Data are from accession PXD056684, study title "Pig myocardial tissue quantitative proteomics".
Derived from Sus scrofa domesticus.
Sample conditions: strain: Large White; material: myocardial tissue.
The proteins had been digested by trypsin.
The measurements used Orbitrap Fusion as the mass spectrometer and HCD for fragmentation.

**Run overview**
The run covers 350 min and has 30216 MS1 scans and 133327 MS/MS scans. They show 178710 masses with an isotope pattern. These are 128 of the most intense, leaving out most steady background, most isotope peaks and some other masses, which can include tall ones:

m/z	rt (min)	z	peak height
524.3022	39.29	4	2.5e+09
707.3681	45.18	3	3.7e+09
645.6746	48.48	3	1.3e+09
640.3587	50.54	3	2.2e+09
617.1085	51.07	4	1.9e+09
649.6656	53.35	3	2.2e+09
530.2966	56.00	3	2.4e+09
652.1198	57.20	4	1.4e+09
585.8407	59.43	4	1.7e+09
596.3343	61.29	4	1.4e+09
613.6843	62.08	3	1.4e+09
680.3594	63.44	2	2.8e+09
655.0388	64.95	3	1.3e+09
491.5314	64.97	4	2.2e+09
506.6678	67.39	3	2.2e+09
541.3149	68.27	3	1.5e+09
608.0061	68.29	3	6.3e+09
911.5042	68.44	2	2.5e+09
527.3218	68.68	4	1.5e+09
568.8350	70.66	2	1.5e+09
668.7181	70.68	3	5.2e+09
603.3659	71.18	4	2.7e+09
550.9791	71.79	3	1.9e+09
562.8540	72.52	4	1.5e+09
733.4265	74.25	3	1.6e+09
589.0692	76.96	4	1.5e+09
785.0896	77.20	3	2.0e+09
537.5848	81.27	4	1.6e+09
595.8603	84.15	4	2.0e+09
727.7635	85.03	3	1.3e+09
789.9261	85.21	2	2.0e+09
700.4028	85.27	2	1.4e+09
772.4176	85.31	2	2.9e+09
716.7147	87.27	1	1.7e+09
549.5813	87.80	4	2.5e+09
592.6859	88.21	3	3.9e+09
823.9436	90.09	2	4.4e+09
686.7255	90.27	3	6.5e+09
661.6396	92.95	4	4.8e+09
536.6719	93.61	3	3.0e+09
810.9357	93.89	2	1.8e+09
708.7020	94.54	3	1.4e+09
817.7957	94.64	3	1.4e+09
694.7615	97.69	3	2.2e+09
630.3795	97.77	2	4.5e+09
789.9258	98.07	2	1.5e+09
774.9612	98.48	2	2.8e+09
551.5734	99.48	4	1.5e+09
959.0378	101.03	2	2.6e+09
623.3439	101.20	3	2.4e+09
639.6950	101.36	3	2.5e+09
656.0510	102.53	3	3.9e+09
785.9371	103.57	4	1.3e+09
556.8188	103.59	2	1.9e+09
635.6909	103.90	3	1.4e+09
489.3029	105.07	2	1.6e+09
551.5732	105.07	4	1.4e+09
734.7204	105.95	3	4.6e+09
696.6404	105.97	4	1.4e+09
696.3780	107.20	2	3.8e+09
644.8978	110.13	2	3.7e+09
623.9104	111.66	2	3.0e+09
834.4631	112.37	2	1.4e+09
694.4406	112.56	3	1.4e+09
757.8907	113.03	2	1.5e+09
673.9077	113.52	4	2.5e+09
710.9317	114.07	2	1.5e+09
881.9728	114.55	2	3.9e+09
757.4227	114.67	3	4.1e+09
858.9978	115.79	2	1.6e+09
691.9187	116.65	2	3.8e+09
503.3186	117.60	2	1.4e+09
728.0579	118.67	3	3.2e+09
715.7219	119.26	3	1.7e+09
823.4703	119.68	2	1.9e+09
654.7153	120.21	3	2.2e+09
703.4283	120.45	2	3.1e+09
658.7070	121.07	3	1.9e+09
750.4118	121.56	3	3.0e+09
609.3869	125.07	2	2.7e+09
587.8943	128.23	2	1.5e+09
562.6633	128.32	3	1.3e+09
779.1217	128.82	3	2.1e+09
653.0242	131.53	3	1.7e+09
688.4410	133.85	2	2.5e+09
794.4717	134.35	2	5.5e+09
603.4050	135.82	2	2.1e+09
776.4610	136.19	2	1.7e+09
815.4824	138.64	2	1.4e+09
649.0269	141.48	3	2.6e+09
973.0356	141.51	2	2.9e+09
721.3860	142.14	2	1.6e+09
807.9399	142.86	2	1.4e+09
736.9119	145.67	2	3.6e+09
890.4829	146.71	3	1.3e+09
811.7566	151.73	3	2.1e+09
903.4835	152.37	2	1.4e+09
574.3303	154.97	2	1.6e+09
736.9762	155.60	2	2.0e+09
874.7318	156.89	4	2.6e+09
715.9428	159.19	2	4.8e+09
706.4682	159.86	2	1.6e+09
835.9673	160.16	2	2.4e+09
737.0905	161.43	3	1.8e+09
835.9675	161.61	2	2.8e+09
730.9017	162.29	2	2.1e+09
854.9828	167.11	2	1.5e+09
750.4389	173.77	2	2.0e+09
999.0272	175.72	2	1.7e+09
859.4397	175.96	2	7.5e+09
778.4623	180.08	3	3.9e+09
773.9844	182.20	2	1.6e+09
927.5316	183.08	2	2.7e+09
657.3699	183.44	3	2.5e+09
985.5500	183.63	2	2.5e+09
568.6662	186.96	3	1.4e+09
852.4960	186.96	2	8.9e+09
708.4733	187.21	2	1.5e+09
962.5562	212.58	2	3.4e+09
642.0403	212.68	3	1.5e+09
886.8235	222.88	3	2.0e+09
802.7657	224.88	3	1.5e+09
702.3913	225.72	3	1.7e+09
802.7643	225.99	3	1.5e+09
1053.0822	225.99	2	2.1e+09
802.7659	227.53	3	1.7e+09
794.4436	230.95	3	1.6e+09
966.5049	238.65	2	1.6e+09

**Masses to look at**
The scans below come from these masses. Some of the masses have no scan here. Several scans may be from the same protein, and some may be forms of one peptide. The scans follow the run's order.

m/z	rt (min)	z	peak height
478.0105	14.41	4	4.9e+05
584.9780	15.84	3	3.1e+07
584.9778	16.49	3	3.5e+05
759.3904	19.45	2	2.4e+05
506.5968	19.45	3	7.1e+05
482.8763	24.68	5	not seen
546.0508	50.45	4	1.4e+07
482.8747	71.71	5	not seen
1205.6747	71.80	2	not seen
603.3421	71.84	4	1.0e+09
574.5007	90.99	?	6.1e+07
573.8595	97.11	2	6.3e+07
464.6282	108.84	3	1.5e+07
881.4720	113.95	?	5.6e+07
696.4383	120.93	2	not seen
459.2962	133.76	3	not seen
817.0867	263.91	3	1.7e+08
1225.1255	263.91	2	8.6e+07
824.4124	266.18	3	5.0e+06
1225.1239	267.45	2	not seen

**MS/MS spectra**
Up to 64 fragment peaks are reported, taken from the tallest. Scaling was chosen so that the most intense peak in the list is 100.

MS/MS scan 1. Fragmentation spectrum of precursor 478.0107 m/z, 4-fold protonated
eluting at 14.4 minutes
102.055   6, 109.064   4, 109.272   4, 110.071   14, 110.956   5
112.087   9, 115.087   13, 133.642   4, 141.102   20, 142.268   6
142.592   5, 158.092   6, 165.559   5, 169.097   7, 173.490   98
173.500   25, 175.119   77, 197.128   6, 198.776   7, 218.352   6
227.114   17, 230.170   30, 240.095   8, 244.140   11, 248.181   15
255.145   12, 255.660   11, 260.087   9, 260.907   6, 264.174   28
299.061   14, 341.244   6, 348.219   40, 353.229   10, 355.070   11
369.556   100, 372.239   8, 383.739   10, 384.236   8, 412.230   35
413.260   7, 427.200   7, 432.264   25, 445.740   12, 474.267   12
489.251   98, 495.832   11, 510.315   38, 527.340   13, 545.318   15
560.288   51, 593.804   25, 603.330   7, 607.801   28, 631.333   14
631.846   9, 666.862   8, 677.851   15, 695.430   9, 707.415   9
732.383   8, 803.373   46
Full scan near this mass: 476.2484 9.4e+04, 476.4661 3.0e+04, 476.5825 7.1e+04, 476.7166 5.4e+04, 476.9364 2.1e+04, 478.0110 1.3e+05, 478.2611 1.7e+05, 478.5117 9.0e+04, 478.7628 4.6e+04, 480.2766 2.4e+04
Assignments: [(175.119, "y1"), (527.340, "y4"), (264.174, "y4(2+)"), (695.430, "y6"), (348.219, "y6(2+)"), (383.739, "y7(2+)"), (432.264, "y8(2+)"), (510.315, "y9(2+)"), (369.556, "y10(3+)"), (474.267, "y14(3+)"), (489.251, "b3"), (560.288, "b4"), (803.373, "b7"), (607.801, "b11(2+)"), (158.092, "y1-17"), (413.260, "y3-17"), (255.660, "y4-17(2+)"), (545.318, "y10-17(2+)"), (666.862, "y13-17(2+)"), (141.102, "internal PA-28"), (169.097, "internal PA"), (197.128, "internal PV"), (244.140, "internal SR"), (260.087, "internal GDS"), (353.229, "internal PVR"), (412.230, "internal SRPA"), (112.087, "immonium R-17"), (230.170, "tag ion")]
ID: (tmt)-SGDAAGDSRPAPAPVRR - firm, 99%
From: Troponin I, cardiac muscle (TNNI3, A0A8D1N9E9)

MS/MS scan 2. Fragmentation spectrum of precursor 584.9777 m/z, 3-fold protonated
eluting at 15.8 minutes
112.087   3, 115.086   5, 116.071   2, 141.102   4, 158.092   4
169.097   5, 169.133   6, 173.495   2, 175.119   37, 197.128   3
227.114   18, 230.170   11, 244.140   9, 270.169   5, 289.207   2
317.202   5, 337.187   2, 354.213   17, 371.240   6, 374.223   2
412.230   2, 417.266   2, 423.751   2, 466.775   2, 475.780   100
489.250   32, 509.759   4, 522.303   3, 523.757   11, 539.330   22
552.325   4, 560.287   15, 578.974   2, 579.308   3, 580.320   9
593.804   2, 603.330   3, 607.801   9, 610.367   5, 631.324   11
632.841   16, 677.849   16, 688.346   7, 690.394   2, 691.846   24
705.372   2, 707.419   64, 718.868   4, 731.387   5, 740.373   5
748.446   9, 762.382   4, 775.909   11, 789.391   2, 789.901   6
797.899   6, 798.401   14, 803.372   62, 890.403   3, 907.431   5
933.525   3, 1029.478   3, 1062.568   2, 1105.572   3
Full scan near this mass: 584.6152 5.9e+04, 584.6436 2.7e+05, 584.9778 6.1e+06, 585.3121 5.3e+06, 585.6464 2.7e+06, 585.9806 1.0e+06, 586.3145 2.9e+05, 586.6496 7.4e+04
Against scan 1, the neutral mass is about 156.10 Da lighter. The peaks in common include that scan's b3, b4, b7, b11(2+) and y1. Moved by the same mass, divided by the ion's charge: scan 1's y4 to 371.240 (y3 here), y6 to 539.330 (y5 here), y6(2+) to 270.169 (y5(2+) here), y8(2+) to 354.213 (y7(2+) here).
Assignments: [(175.119, "y1"), (371.240, "y3"), (539.330, "y5"), (270.169, "y5(2+)"), (610.367, "y6"), (707.419, "y7"), (354.213, "y7(2+)"), (475.780, "y9(2+)"), (632.841, "y13(2+)"), (718.868, "y15(2+)"), (317.202, "b1"), (374.223, "b2"), (489.250, "b3"), (560.287, "b4"), (631.324, "b5"), (688.346, "b6"), (803.372, "b7"), (890.403, "b8"), (523.757, "b9(2+)"), (607.801, "b11(2+)"), (691.846, "b13(2+)"), (740.373, "b14(2+)"), (789.901, "b15(2+)"), (158.092, "y1-17"), (522.303, "y5-17"), (690.394, "y7-17"), (423.751, "y8-17(2+)"), (933.525, "y9-17"), (466.775, "y9-18(2+)"), (1105.572, "y11-17"), (1029.478, "b9-17"), (289.207, "a1"), (603.330, "a5"), (578.974, "p-18(3+)"), (579.308, "p-17(3+)"), (141.102, "internal PA-28"), (169.097, "internal PA"), (169.133, "internal PV-28"), (197.128, "internal PV"), (244.140, "internal SR"), (337.187, "internal PAPA"), (412.230, "internal SRPA"), (112.087, "immonium R-17"), (230.170, "tag ion")]
ID: (tmt)-SGDAAGDSRPAPAPVR - firm, 99%
From: Troponin I, cardiac muscle (TNNI3, A0A8D1N9E9)

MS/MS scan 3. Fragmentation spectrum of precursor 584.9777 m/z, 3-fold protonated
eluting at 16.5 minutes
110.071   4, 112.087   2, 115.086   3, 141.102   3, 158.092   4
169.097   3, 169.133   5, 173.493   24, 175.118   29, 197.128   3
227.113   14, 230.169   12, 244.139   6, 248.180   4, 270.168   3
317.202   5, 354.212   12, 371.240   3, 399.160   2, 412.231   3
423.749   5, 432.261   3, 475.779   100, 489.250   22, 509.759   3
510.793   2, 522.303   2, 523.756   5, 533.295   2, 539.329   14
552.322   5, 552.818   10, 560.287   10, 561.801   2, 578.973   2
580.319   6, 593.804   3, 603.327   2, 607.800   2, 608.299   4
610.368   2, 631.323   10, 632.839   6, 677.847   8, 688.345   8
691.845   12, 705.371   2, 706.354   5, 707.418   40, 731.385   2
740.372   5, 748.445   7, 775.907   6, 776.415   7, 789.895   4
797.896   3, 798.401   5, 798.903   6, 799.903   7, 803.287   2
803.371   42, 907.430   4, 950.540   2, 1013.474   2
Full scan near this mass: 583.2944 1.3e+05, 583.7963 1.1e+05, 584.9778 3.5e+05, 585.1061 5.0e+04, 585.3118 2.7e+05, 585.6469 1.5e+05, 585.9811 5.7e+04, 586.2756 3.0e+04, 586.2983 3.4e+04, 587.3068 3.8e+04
Same precursor as scan 2. The peaks in common include that scan's y3, y5, y5(2+), y6, y7, y7(2+), y9(2+) and y13(2+).
Assignments: [(175.118, "y1"), (371.240, "y3"), (539.329, "y5"), (270.168, "y5(2+)"), (610.368, "y6"), (707.418, "y7"), (354.212, "y7(2+)"), (432.261, "y8(2+)"), (475.779, "y9(2+)"), (533.295, "y10(2+)"), (561.801, "y11(2+)"), (632.839, "y13(2+)"), (317.202, "b1"), (489.250, "b3"), (560.287, "b4"), (631.323, "b5"), (688.345, "b6"), (803.371, "b7"), (523.756, "b9(2+)"), (607.800, "b11(2+)"), (691.845, "b13(2+)"), (740.372, "b14(2+)"), (158.092, "y1-17"), (522.303, "y5-17"), (423.749, "y8-17(2+)"), (603.327, "a5"), (578.973, "p-18(3+)"), (141.102, "internal PA-28"), (169.097, "internal PA"), (169.133, "internal PV-28"), (197.128, "internal PV"), (244.139, "internal SR"), (412.231, "internal SRPA"), (112.087, "immonium R-17"), (230.169, "tag ion")]
ID: (tmt)-SGDAAGDSRPAPAPVR - firm, 99%
From: Troponin I, cardiac muscle (TNNI3, A0A8D1N9E9)

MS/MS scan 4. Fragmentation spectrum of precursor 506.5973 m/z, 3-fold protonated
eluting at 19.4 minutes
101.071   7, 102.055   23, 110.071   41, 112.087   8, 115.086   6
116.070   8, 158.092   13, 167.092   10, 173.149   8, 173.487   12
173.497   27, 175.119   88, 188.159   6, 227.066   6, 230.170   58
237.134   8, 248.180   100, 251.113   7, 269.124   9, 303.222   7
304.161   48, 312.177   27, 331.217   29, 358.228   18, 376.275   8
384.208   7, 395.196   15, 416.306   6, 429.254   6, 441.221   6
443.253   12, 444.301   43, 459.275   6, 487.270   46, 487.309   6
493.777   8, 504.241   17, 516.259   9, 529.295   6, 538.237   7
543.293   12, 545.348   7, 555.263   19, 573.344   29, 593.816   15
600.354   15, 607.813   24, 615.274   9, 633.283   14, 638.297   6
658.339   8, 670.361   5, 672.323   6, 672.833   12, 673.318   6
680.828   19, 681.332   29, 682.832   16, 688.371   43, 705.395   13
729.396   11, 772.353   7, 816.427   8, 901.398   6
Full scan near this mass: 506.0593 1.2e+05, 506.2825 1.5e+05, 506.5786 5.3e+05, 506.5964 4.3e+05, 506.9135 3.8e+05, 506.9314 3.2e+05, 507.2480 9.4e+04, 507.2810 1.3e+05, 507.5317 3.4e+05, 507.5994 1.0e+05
Assignments: [(175.119, "y1"), (304.161, "y2"), (504.241, "y4"), (633.283, "y5"), (395.196, "y6(2+)"), (516.259, "y8(2+)"), (358.228, "b1"), (487.270, "b2"), (600.354, "b3"), (729.396, "b4"), (443.253, "b5(2+)"), (543.293, "b7(2+)"), (607.813, "b8(2+)"), (158.092, "y1-17"), (615.274, "y5-18"), (772.353, "y6-17"), (901.398, "y7-17"), (459.275, "a2"), (101.071, "immonium Q"), (102.055, "immonium E"), (112.087, "immonium R-17"), (230.170, "tag ion")]
ID: (tmt)-QELEREAEER - firm, 99%
From: Troponin I, cardiac muscle (TNNI3, A0A8D1N9E9)
Probably co-isolated: (tmt)-TLEDQM(ox)NEHR, charge 3, m/z 506.58; its peaks: y2 312.177, y3 441.221, b2 444.301, y4 555.263, b3 573.344, b4 688.371, b5 816.427

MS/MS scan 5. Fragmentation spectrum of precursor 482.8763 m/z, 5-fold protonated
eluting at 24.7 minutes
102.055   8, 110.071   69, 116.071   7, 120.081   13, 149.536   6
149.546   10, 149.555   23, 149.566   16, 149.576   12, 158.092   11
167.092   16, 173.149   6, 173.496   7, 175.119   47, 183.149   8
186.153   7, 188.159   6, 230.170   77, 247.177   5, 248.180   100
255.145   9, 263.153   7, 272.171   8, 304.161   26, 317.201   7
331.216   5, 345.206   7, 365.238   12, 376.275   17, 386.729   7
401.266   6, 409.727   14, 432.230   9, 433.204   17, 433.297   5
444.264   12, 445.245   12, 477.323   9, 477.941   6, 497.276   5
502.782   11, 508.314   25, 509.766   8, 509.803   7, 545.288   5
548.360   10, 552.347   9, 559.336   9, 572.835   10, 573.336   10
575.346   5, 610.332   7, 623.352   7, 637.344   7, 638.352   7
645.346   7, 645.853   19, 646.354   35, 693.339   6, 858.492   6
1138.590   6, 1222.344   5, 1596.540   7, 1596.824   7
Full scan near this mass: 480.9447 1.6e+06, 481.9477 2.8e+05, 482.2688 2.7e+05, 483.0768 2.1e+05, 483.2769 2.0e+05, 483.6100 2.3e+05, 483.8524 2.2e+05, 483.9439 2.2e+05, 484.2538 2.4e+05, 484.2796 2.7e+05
Assignments: [(376.275, "y1"), (444.264, "b2"), (401.266, "b3(2+)"), (508.314, "b5(2+)"), (572.835, "b6(2+)"), (102.055, "immonium E"), (230.170, "tag ion"), (573.336, "b6(2+) isotope")]
ID: (tmt)-VDK(tmt)VDEERYDVEVK(tmt) - good, 90%
From: a variant or close relative of Troponin I, cardiac muscle (TNNI3, A0A8D1N9E9)

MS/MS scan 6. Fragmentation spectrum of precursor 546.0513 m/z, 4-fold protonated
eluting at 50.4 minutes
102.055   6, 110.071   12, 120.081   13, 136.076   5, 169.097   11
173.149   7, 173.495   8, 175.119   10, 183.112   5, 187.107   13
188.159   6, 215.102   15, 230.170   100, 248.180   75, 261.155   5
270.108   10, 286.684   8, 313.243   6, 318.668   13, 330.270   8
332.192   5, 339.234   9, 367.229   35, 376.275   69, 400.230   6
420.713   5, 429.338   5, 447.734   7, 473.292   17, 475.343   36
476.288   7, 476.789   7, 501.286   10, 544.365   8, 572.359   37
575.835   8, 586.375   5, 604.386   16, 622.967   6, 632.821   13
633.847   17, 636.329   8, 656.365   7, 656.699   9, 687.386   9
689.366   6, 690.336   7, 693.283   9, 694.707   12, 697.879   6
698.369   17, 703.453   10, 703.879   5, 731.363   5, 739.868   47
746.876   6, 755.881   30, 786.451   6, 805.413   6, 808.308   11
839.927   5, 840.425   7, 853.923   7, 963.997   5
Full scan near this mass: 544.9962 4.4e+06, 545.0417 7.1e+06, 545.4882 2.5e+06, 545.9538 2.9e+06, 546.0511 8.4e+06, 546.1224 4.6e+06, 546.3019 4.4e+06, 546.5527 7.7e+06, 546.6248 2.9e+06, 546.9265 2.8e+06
Relative to scan 5, this peptide measures about 229.17 Da lighter. Shared peaks include scan 5's y1. Shifted by that mass, divided by the ion's charge: that scan's b2 to 215.102, b3(2+) to 286.684.
Assignments: [(376.275, "y1"), (475.343, "y2"), (604.386, "y3"), (703.453, "y4"), (633.847, "y8(2+)"), (698.369, "y9(2+)"), (755.881, "y10(2+)"), (805.413, "y11(2+)"), (656.365, "y12(3+)"), (694.707, "y13(3+)"), (215.102, "b2"), (572.359, "b3"), (286.684, "b3(2+)"), (786.451, "b5"), (739.868, "b10(2+)"), (853.923, "b12(2+)"), (586.375, "y3-18"), (689.366, "y9-18(2+)"), (746.876, "y10-18(2+)"), (187.107, "a2"), (544.365, "a3"), (473.292, "internal DK(tmt)"), (687.386, "internal DK(tmt)VD"), (102.055, "immonium E"), (136.076, "immonium Y"), (230.170, "tag ion"), (656.699, "y12(3+) isotope")]
ID: VDK(tmt)VDEERYDVEVK(tmt) - firm, 99%
From: a variant or close relative of Troponin I, cardiac muscle (TNNI3, A0A8D1N9E9)

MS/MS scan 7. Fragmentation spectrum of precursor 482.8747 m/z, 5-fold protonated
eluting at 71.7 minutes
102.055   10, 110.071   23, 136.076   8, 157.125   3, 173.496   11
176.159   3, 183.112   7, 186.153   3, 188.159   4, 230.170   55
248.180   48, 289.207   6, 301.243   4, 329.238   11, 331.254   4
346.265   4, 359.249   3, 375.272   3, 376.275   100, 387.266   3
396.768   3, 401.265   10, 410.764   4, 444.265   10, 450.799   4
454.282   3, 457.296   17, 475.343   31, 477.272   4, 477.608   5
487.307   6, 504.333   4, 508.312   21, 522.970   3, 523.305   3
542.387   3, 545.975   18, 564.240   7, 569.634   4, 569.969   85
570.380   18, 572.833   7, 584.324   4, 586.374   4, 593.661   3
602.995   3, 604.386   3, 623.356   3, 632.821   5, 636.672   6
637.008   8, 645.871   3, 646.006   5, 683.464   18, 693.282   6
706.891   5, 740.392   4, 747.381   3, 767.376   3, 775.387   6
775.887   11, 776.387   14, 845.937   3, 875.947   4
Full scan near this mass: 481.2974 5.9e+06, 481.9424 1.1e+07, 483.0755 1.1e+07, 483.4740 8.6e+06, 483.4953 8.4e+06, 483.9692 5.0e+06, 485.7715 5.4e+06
Same precursor as scan 5, but 47 min later. Shared peaks include that scan's b2, b3(2+), b5(2+), b6(2+) and y1.
Assignments: [(376.275, "y1"), (475.343, "y2"), (604.386, "y3"), (329.238, "b1"), (444.265, "b2"), (401.265, "b3(2+)"), (450.799, "b4(2+)"), (508.312, "b5(2+)"), (572.833, "b6(2+)"), (477.272, "b8(3+)"), (569.969, "b10(3+)"), (602.995, "b11(3+)"), (646.006, "b12(3+)"), (359.249, "y1-17"), (586.374, "y3-18"), (706.891, "b8-17(2+)"), (845.937, "b10-17(2+)"), (301.243, "a1"), (564.240, "internal ERYD"), (102.055, "immonium E"), (136.076, "immonium Y"), (230.170, "tag ion"), (477.608, "b8(3+) isotope")]
ID: (tmt)-VDK(tmt)VDEERYDVEVK(tmt) - firm, 99%
From: a variant or close relative of Troponin I, cardiac muscle (TNNI3, A0A8D1N9E9)

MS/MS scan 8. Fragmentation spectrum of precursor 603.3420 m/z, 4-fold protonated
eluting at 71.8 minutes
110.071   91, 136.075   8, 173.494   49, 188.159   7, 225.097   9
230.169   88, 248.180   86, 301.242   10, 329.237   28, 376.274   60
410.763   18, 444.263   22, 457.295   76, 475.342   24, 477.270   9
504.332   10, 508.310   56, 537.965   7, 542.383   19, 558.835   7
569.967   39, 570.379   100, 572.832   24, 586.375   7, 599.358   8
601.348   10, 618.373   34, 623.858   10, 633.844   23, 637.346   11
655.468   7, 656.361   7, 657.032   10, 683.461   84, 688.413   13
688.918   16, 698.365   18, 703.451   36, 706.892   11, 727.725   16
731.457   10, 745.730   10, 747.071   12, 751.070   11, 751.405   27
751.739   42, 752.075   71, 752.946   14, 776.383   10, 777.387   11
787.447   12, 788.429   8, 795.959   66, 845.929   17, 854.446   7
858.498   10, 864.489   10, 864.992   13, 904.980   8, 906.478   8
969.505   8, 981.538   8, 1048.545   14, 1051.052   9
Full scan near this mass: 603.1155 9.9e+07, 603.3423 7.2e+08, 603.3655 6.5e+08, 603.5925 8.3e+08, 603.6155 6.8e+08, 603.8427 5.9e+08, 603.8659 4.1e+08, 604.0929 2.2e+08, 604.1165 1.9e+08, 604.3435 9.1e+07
The same neutral mass as scan 7, at another charge and at about the same time. Shared peaks include that scan's b1, b2, b5(2+), b6(2+), b8(3+), b10(3+), y1 and y2.
Assignments: [(376.274, "y1"), (475.342, "y2"), (703.451, "y4"), (981.538, "y6"), (633.844, "y8(2+)"), (698.365, "y9(2+)"), (656.361, "y12(3+)"), (329.237, "b1"), (444.263, "b2"), (508.310, "b5(2+)"), (572.832, "b6(2+)"), (637.346, "b7(2+)"), (477.270, "b8(3+)"), (854.446, "b10(2+)"), (569.967, "b10(3+)"), (586.375, "y3-18"), (706.892, "b8-17(2+)"), (845.929, "b10-17(2+)"), (301.242, "a1"), (136.075, "immonium Y"), (230.169, "tag ion")]
ID: (tmt)-VDK(tmt)VDEERYDVEVK(tmt) - firm, 99%
From: a variant or close relative of Troponin I, cardiac muscle (TNNI3, A0A8D1N9E9)

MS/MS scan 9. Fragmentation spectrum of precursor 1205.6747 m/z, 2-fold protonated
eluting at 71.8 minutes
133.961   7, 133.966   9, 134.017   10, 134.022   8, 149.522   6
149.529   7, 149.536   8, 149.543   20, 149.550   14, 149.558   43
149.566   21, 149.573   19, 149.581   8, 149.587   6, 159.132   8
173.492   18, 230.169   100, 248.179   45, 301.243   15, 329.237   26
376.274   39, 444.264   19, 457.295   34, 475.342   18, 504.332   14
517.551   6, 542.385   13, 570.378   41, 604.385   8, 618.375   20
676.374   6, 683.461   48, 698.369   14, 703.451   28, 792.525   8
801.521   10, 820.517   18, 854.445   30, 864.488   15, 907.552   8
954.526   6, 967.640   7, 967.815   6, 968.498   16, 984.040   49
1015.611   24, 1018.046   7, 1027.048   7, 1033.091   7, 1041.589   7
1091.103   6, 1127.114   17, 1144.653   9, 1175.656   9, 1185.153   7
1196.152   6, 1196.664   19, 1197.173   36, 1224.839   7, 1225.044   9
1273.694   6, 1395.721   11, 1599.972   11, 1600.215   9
Same neutral mass as scan 7, in a different charge state and at about the same time. Shared peaks include that scan's b1, b2, y1, y2 and y3.
Assignments: [(376.274, "y1"), (475.342, "y2"), (604.385, "y3"), (703.451, "y4"), (1395.721, "y9"), (698.369, "y9(2+)"), (984.040, "y12(2+)"), (329.237, "b1"), (444.264, "b2"), (801.521, "b3"), (1015.611, "b5"), (1144.653, "b6"), (1273.694, "b7"), (854.445, "b10(2+)"), (968.498, "b12(2+)"), (1018.046, "b13(2+)"), (301.243, "a1"), (1196.664, "p-18(2+)"), (230.169, "tag ion"), (1197.173, "p-18(2+) isotope")]
ID: (tmt)-VDK(tmt)VDEERYDVEVK(tmt) - firm, 99%
From: a variant or close relative of Troponin I, cardiac muscle (TNNI3, A0A8D1N9E9)

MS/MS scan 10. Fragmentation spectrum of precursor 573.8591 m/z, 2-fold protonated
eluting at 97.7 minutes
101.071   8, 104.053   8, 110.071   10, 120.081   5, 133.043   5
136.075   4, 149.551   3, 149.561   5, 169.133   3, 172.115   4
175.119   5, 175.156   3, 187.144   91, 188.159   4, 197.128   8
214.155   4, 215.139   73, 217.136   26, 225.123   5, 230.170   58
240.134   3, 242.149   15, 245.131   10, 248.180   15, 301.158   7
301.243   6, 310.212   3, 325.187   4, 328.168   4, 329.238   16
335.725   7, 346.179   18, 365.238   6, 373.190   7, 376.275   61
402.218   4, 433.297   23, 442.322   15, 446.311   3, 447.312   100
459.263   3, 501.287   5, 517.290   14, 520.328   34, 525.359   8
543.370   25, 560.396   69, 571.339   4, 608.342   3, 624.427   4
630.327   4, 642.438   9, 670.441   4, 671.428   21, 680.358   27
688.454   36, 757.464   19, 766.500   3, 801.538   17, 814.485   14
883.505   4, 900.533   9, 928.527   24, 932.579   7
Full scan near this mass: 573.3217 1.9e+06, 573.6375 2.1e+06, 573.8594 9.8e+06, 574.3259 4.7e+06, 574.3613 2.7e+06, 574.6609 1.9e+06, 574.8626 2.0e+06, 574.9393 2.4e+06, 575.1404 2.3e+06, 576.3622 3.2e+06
Assignments: [(376.275, "y1"), (447.312, "y2"), (560.396, "y3"), (688.454, "y4"), (801.538, "y5"), (932.579, "y6"), (215.139, "b2"), (346.179, "b3"), (459.263, "b4"), (543.370, "y3-17"), (670.441, "y4-18"), (671.428, "y4-17"), (197.128, "b2-18"), (328.168, "b3-18"), (187.144, "a2"), (214.155, "internal LQ-28"), (217.136, "internal LM-28"), (242.149, "internal LQ"), (245.131, "internal LM"), (373.190, "internal MLQ"), (101.071, "immonium Q"), (104.053, "immonium M"), (230.170, "tag ion")]
ID: TLMLQIAK(tmt) - firm, 99%
From: Troponin I, cardiac muscle (TNNI3, A0A8D1N9E9)

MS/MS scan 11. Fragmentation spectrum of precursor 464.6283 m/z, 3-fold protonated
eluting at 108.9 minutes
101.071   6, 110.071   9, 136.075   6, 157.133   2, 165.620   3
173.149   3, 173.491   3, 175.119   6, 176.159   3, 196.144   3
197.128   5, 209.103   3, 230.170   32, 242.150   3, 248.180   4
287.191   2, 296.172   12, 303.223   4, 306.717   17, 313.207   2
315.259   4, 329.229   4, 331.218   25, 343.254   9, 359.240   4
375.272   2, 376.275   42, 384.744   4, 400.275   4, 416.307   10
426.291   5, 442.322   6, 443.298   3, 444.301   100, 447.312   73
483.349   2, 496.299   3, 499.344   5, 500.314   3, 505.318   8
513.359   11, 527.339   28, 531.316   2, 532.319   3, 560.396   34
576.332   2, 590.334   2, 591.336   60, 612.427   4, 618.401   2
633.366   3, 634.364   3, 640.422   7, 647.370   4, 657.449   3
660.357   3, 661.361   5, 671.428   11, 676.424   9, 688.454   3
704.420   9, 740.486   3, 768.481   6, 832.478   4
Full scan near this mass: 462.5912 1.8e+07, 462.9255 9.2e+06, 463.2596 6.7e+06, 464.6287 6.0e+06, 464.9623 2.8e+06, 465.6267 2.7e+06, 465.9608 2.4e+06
Against scan 10, this peptide measures about 245.16 Da heavier. The peaks in common include that scan's y1, y2, y3 and y4. Shifted by that mass: that scan's b3 to 591.336, b4 to 704.420.
Assignments: [(376.275, "y1"), (447.312, "y2"), (560.396, "y3"), (688.454, "y4"), (331.218, "b1"), (444.301, "b2"), (591.336, "b3"), (704.420, "b4"), (832.478, "b5"), (671.428, "y4-17"), (426.291, "b2-18"), (527.339, "b3-64"), (640.422, "b4-64"), (768.481, "b5-64"), (303.223, "a1"), (416.307, "a2"), (676.424, "a4"), (443.298, "p-64(3+)"), (242.150, "internal LQ"), (101.071, "immonium Q"), (230.170, "tag ion")]
ID: (tmt)-TLM(ox)LQIAK(tmt) - firm, 99%
From: Troponin I, cardiac muscle (TNNI3, A0A8D1N9E9)

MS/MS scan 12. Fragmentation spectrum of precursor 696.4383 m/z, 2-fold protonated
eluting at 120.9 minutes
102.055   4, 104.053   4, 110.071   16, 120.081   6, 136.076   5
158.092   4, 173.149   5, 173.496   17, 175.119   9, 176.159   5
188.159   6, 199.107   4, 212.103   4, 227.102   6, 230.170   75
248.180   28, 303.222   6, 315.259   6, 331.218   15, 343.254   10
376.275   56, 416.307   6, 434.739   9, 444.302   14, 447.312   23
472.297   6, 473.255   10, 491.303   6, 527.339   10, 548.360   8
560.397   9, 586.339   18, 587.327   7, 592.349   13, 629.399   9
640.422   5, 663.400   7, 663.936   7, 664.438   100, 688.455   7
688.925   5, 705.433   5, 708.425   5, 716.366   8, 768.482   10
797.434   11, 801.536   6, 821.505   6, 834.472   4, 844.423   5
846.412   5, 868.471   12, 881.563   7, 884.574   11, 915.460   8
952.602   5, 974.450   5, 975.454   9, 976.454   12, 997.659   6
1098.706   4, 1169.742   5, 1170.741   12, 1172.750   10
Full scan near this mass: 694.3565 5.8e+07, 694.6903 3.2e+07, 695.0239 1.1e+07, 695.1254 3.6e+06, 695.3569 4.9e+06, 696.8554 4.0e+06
Same neutral mass as scan 11, in a different charge state, but 12 min later. Shared peaks include that scan's b1, b2, y1, y2, y3 and y4.
Assignments: [(376.275, "y1"), (447.312, "y2"), (560.397, "y3"), (688.455, "y4"), (801.536, "y5"), (331.218, "b1"), (444.302, "b2"), (884.574, "y6-64"), (997.659, "y7-64"), (527.339, "b3-64"), (640.422, "b4-64"), (768.482, "b5-64"), (881.563, "b6-64"), (952.602, "b7-64"), (303.222, "a1"), (416.307, "a2"), (664.438, "p-64(2+)"), (104.053, "immonium M"), (230.170, "tag ion")]
ID: (tmt)-TLM(ox)LQIAK(tmt) - firm, 99%
From: Troponin I, cardiac muscle (TNNI3, A0A8D1N9E9)
Probably co-isolated: (tmt)-QDLPNAMNAAEITDK(tmt), charge 3, m/z 697.04; its peaks: b2 473.255, y2 491.303, b3 586.339, y3 592.349, y4 705.433, b5 797.434, y5 834.472, b6 868.471

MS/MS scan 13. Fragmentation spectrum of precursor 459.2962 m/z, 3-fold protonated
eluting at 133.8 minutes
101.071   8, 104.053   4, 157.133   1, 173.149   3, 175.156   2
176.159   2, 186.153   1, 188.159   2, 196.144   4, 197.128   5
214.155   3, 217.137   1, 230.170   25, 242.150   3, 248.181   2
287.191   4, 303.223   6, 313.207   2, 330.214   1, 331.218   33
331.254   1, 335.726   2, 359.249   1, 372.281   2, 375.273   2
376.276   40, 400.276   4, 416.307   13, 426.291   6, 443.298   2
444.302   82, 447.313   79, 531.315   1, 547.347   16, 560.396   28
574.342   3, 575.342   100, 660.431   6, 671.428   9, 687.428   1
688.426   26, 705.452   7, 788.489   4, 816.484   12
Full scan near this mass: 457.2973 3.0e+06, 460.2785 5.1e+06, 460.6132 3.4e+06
Compared with scan 10, the neutral mass is about 229.16 Da heavier. Shared peaks include scan 10's y1, y2 and y3. Moved by the same mass: scan 10's b2 to 444.302, b3 to 575.342, b4 to 688.426.
Assignments: [(376.276, "y1"), (447.313, "y2"), (560.396, "y3"), (331.218, "b1"), (444.302, "b2"), (575.342, "b3"), (688.426, "b4"), (816.484, "b5"), (359.249, "y1-17"), (671.428, "y4-17"), (426.291, "b2-18"), (303.223, "a1"), (416.307, "a2"), (547.347, "a3"), (660.431, "a4"), (788.489, "a5"), (214.155, "internal LQ-28"), (242.150, "internal LQ"), (101.071, "immonium Q"), (104.053, "immonium M"), (230.170, "tag ion")]
ID: (tmt)-TLMLQIAK(tmt) - firm, 99%
From: Troponin I, cardiac muscle (TNNI3, A0A8D1N9E9)

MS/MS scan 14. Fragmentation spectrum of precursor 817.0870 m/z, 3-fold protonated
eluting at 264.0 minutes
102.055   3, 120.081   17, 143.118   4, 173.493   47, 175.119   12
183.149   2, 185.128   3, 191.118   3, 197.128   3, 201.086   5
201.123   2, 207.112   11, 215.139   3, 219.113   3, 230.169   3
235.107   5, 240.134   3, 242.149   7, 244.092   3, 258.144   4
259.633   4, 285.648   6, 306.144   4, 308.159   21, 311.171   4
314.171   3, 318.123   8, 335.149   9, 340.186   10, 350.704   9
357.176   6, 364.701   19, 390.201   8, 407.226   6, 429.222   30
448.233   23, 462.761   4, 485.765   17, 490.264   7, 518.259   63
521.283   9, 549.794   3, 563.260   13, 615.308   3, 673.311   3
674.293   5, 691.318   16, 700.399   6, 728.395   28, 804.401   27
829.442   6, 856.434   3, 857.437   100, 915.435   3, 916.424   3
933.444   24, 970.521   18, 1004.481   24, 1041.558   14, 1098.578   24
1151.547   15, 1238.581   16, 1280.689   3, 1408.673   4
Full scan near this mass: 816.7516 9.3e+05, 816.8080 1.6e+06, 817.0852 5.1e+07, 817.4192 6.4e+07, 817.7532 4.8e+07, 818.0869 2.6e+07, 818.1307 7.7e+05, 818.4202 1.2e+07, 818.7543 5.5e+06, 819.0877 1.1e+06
Assignments: [(175.119, "y1"), (335.149, "y2"), (448.233, "y3"), (563.260, "y4"), (691.318, "y5"), (804.401, "y6"), (933.444, "y7"), (1004.481, "y8"), (1151.547, "y9"), (1238.581, "y10"), (390.201, "b1"), (518.259, "b2"), (615.308, "b3"), (728.395, "b4"), (857.437, "b5"), (970.521, "b6"), (1041.558, "b7"), (1098.578, "b8"), (318.123, "y2-17"), (673.311, "y5-18"), (674.293, "y5-17"), (915.435, "y7-18"), (916.424, "y7-17"), (1280.689, "b10-18"), (490.264, "a2"), (700.399, "a4"), (829.442, "a5"), (185.128, "internal LA"), (191.118, "internal FA-28"), (201.086, "internal AE"), (201.123, "internal LS"), (207.112, "internal SF-28"), (219.113, "internal FA"), (235.107, "internal SF"), (240.134, "internal GLS-18"), (242.149, "internal LQ"), (244.092, "internal QD"), (258.144, "internal GLS"), (306.144, "internal SFA"), (314.171, "internal ELA"), (340.186, "internal PLE"), (357.176, "internal LQD"), (102.055, "immonium E"), (120.081, "immonium F"), (230.169, "tag ion")]
ID: (tmt)-C(cam)QPLELAGLSFAELQDLC(cam)R - firm, 99%
From: Troponin I, cardiac muscle (TNNI3, A0A8D1N9E9)

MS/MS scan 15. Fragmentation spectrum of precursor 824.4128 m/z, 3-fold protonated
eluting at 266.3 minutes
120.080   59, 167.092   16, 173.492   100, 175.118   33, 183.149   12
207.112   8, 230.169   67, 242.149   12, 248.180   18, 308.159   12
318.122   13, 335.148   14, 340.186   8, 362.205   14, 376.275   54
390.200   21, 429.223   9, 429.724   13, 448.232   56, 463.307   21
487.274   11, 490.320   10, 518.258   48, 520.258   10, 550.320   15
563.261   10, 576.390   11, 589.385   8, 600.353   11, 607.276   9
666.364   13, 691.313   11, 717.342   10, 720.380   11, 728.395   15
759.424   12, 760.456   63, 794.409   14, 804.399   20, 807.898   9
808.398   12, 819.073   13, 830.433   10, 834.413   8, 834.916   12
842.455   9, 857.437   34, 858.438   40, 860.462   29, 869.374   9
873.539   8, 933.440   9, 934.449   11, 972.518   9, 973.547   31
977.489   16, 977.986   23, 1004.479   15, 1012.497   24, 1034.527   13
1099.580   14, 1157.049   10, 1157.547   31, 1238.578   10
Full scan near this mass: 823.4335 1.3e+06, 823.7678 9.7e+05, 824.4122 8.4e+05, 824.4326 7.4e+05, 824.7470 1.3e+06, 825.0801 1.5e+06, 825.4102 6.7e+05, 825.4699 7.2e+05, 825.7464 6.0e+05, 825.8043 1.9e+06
Assignments: no ion series assigned
ID: none found

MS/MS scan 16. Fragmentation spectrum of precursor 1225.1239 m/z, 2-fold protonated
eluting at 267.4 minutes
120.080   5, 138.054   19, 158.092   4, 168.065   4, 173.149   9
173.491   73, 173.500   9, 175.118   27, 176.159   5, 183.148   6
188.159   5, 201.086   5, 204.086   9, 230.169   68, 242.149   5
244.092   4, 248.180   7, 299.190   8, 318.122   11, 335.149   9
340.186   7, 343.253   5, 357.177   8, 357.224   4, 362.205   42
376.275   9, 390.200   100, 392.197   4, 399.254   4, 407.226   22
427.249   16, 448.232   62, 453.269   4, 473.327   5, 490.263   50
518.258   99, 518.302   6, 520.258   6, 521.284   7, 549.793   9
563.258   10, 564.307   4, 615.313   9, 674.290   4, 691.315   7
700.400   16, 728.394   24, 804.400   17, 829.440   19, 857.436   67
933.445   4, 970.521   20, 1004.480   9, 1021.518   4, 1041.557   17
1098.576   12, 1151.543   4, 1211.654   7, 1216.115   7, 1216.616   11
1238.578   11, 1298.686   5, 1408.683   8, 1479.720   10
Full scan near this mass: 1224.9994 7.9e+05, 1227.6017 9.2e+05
Same neutral mass as scan 14, at another charge, but 3 min later. Recurring here: that scan's y3, y4, y5, y6, y7, y8, y9 and y10.
Assignments: [(175.118, "y1"), (335.149, "y2"), (448.232, "y3"), (563.258, "y4"), (691.315, "y5"), (804.400, "y6"), (933.445, "y7"), (1004.480, "y8"), (1151.543, "y9"), (1238.578, "y10"), (1408.683, "y12"), (1479.720, "y13"), (390.200, "b1"), (518.258, "b2"), (615.313, "b3"), (728.394, "b4"), (857.436, "b5"), (970.521, "b6"), (1041.557, "b7"), (1098.576, "b8"), (1211.654, "b9"), (1298.686, "b10"), (158.092, "y1-17"), (318.122, "y2-17"), (674.290, "y5-17"), (1021.518, "y18-18(2+)"), (362.205, "a1"), (490.263, "a2"), (700.400, "a4"), (829.440, "a5"), (1216.115, "p-18(2+)"), (1216.616, "p-17(2+)"), (201.086, "internal AE"), (242.149, "internal LQ"), (244.092, "internal QD"), (340.186, "internal PLE"), (357.177, "internal LQD"), (453.269, "internal PLEL"), (120.080, "immonium F"), (230.169, "tag ion")]
ID: (tmt)-C(cam)QPLELAGLSFAELQDLC(cam)R - firm, 99%
From: Troponin I, cardiac muscle (TNNI3, A0A8D1N9E9)

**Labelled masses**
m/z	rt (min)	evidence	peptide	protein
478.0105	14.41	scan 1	(tmt)-SGDAAGDSRPAPAPVRR	TNNI3
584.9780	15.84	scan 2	(tmt)-SGDAAGDSRPAPAPVR	TNNI3
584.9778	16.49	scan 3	(tmt)-SGDAAGDSRPAPAPVR	TNNI3
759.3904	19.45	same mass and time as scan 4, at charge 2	(tmt)-QELEREAEER	TNNI3
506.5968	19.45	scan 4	(tmt)-QELEREAEER	TNNI3
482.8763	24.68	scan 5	(tmt)-VDK(tmt)VDEERYDVEVK(tmt)	a variant or close relative of TNNI3
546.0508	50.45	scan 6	VDK(tmt)VDEERYDVEVK(tmt)	a variant or close relative of TNNI3
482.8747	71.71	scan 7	(tmt)-VDK(tmt)VDEERYDVEVK(tmt)	a variant or close relative of TNNI3
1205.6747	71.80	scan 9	(tmt)-VDK(tmt)VDEERYDVEVK(tmt)	a variant or close relative of TNNI3
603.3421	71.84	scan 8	(tmt)-VDK(tmt)VDEERYDVEVK(tmt)	a variant or close relative of TNNI3
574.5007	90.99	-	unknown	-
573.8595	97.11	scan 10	TLMLQIAK(tmt)	TNNI3
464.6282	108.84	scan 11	(tmt)-TLM(ox)LQIAK(tmt)	TNNI3
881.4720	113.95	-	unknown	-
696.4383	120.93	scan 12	(tmt)-TLM(ox)LQIAK(tmt)	TNNI3
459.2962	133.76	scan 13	(tmt)-TLMLQIAK(tmt)	TNNI3
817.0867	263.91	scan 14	(tmt)-C(cam)QPLELAGLSFAELQDLC(cam)R	TNNI3
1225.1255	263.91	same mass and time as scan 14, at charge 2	(tmt)-C(cam)QPLELAGLSFAELQDLC(cam)R	TNNI3
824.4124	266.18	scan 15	unknown	-
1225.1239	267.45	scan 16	(tmt)-C(cam)QPLELAGLSFAELQDLC(cam)R	TNNI3

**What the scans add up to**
- Scans 1, 2, 3, 4, 5, 6, 7, 8, 9, 10, 11, 12, 13, 14 and 16: 6 peptides of Troponin I, cardiac muscle (TNNI3, A0A8D1N9E9) or of its close relatives.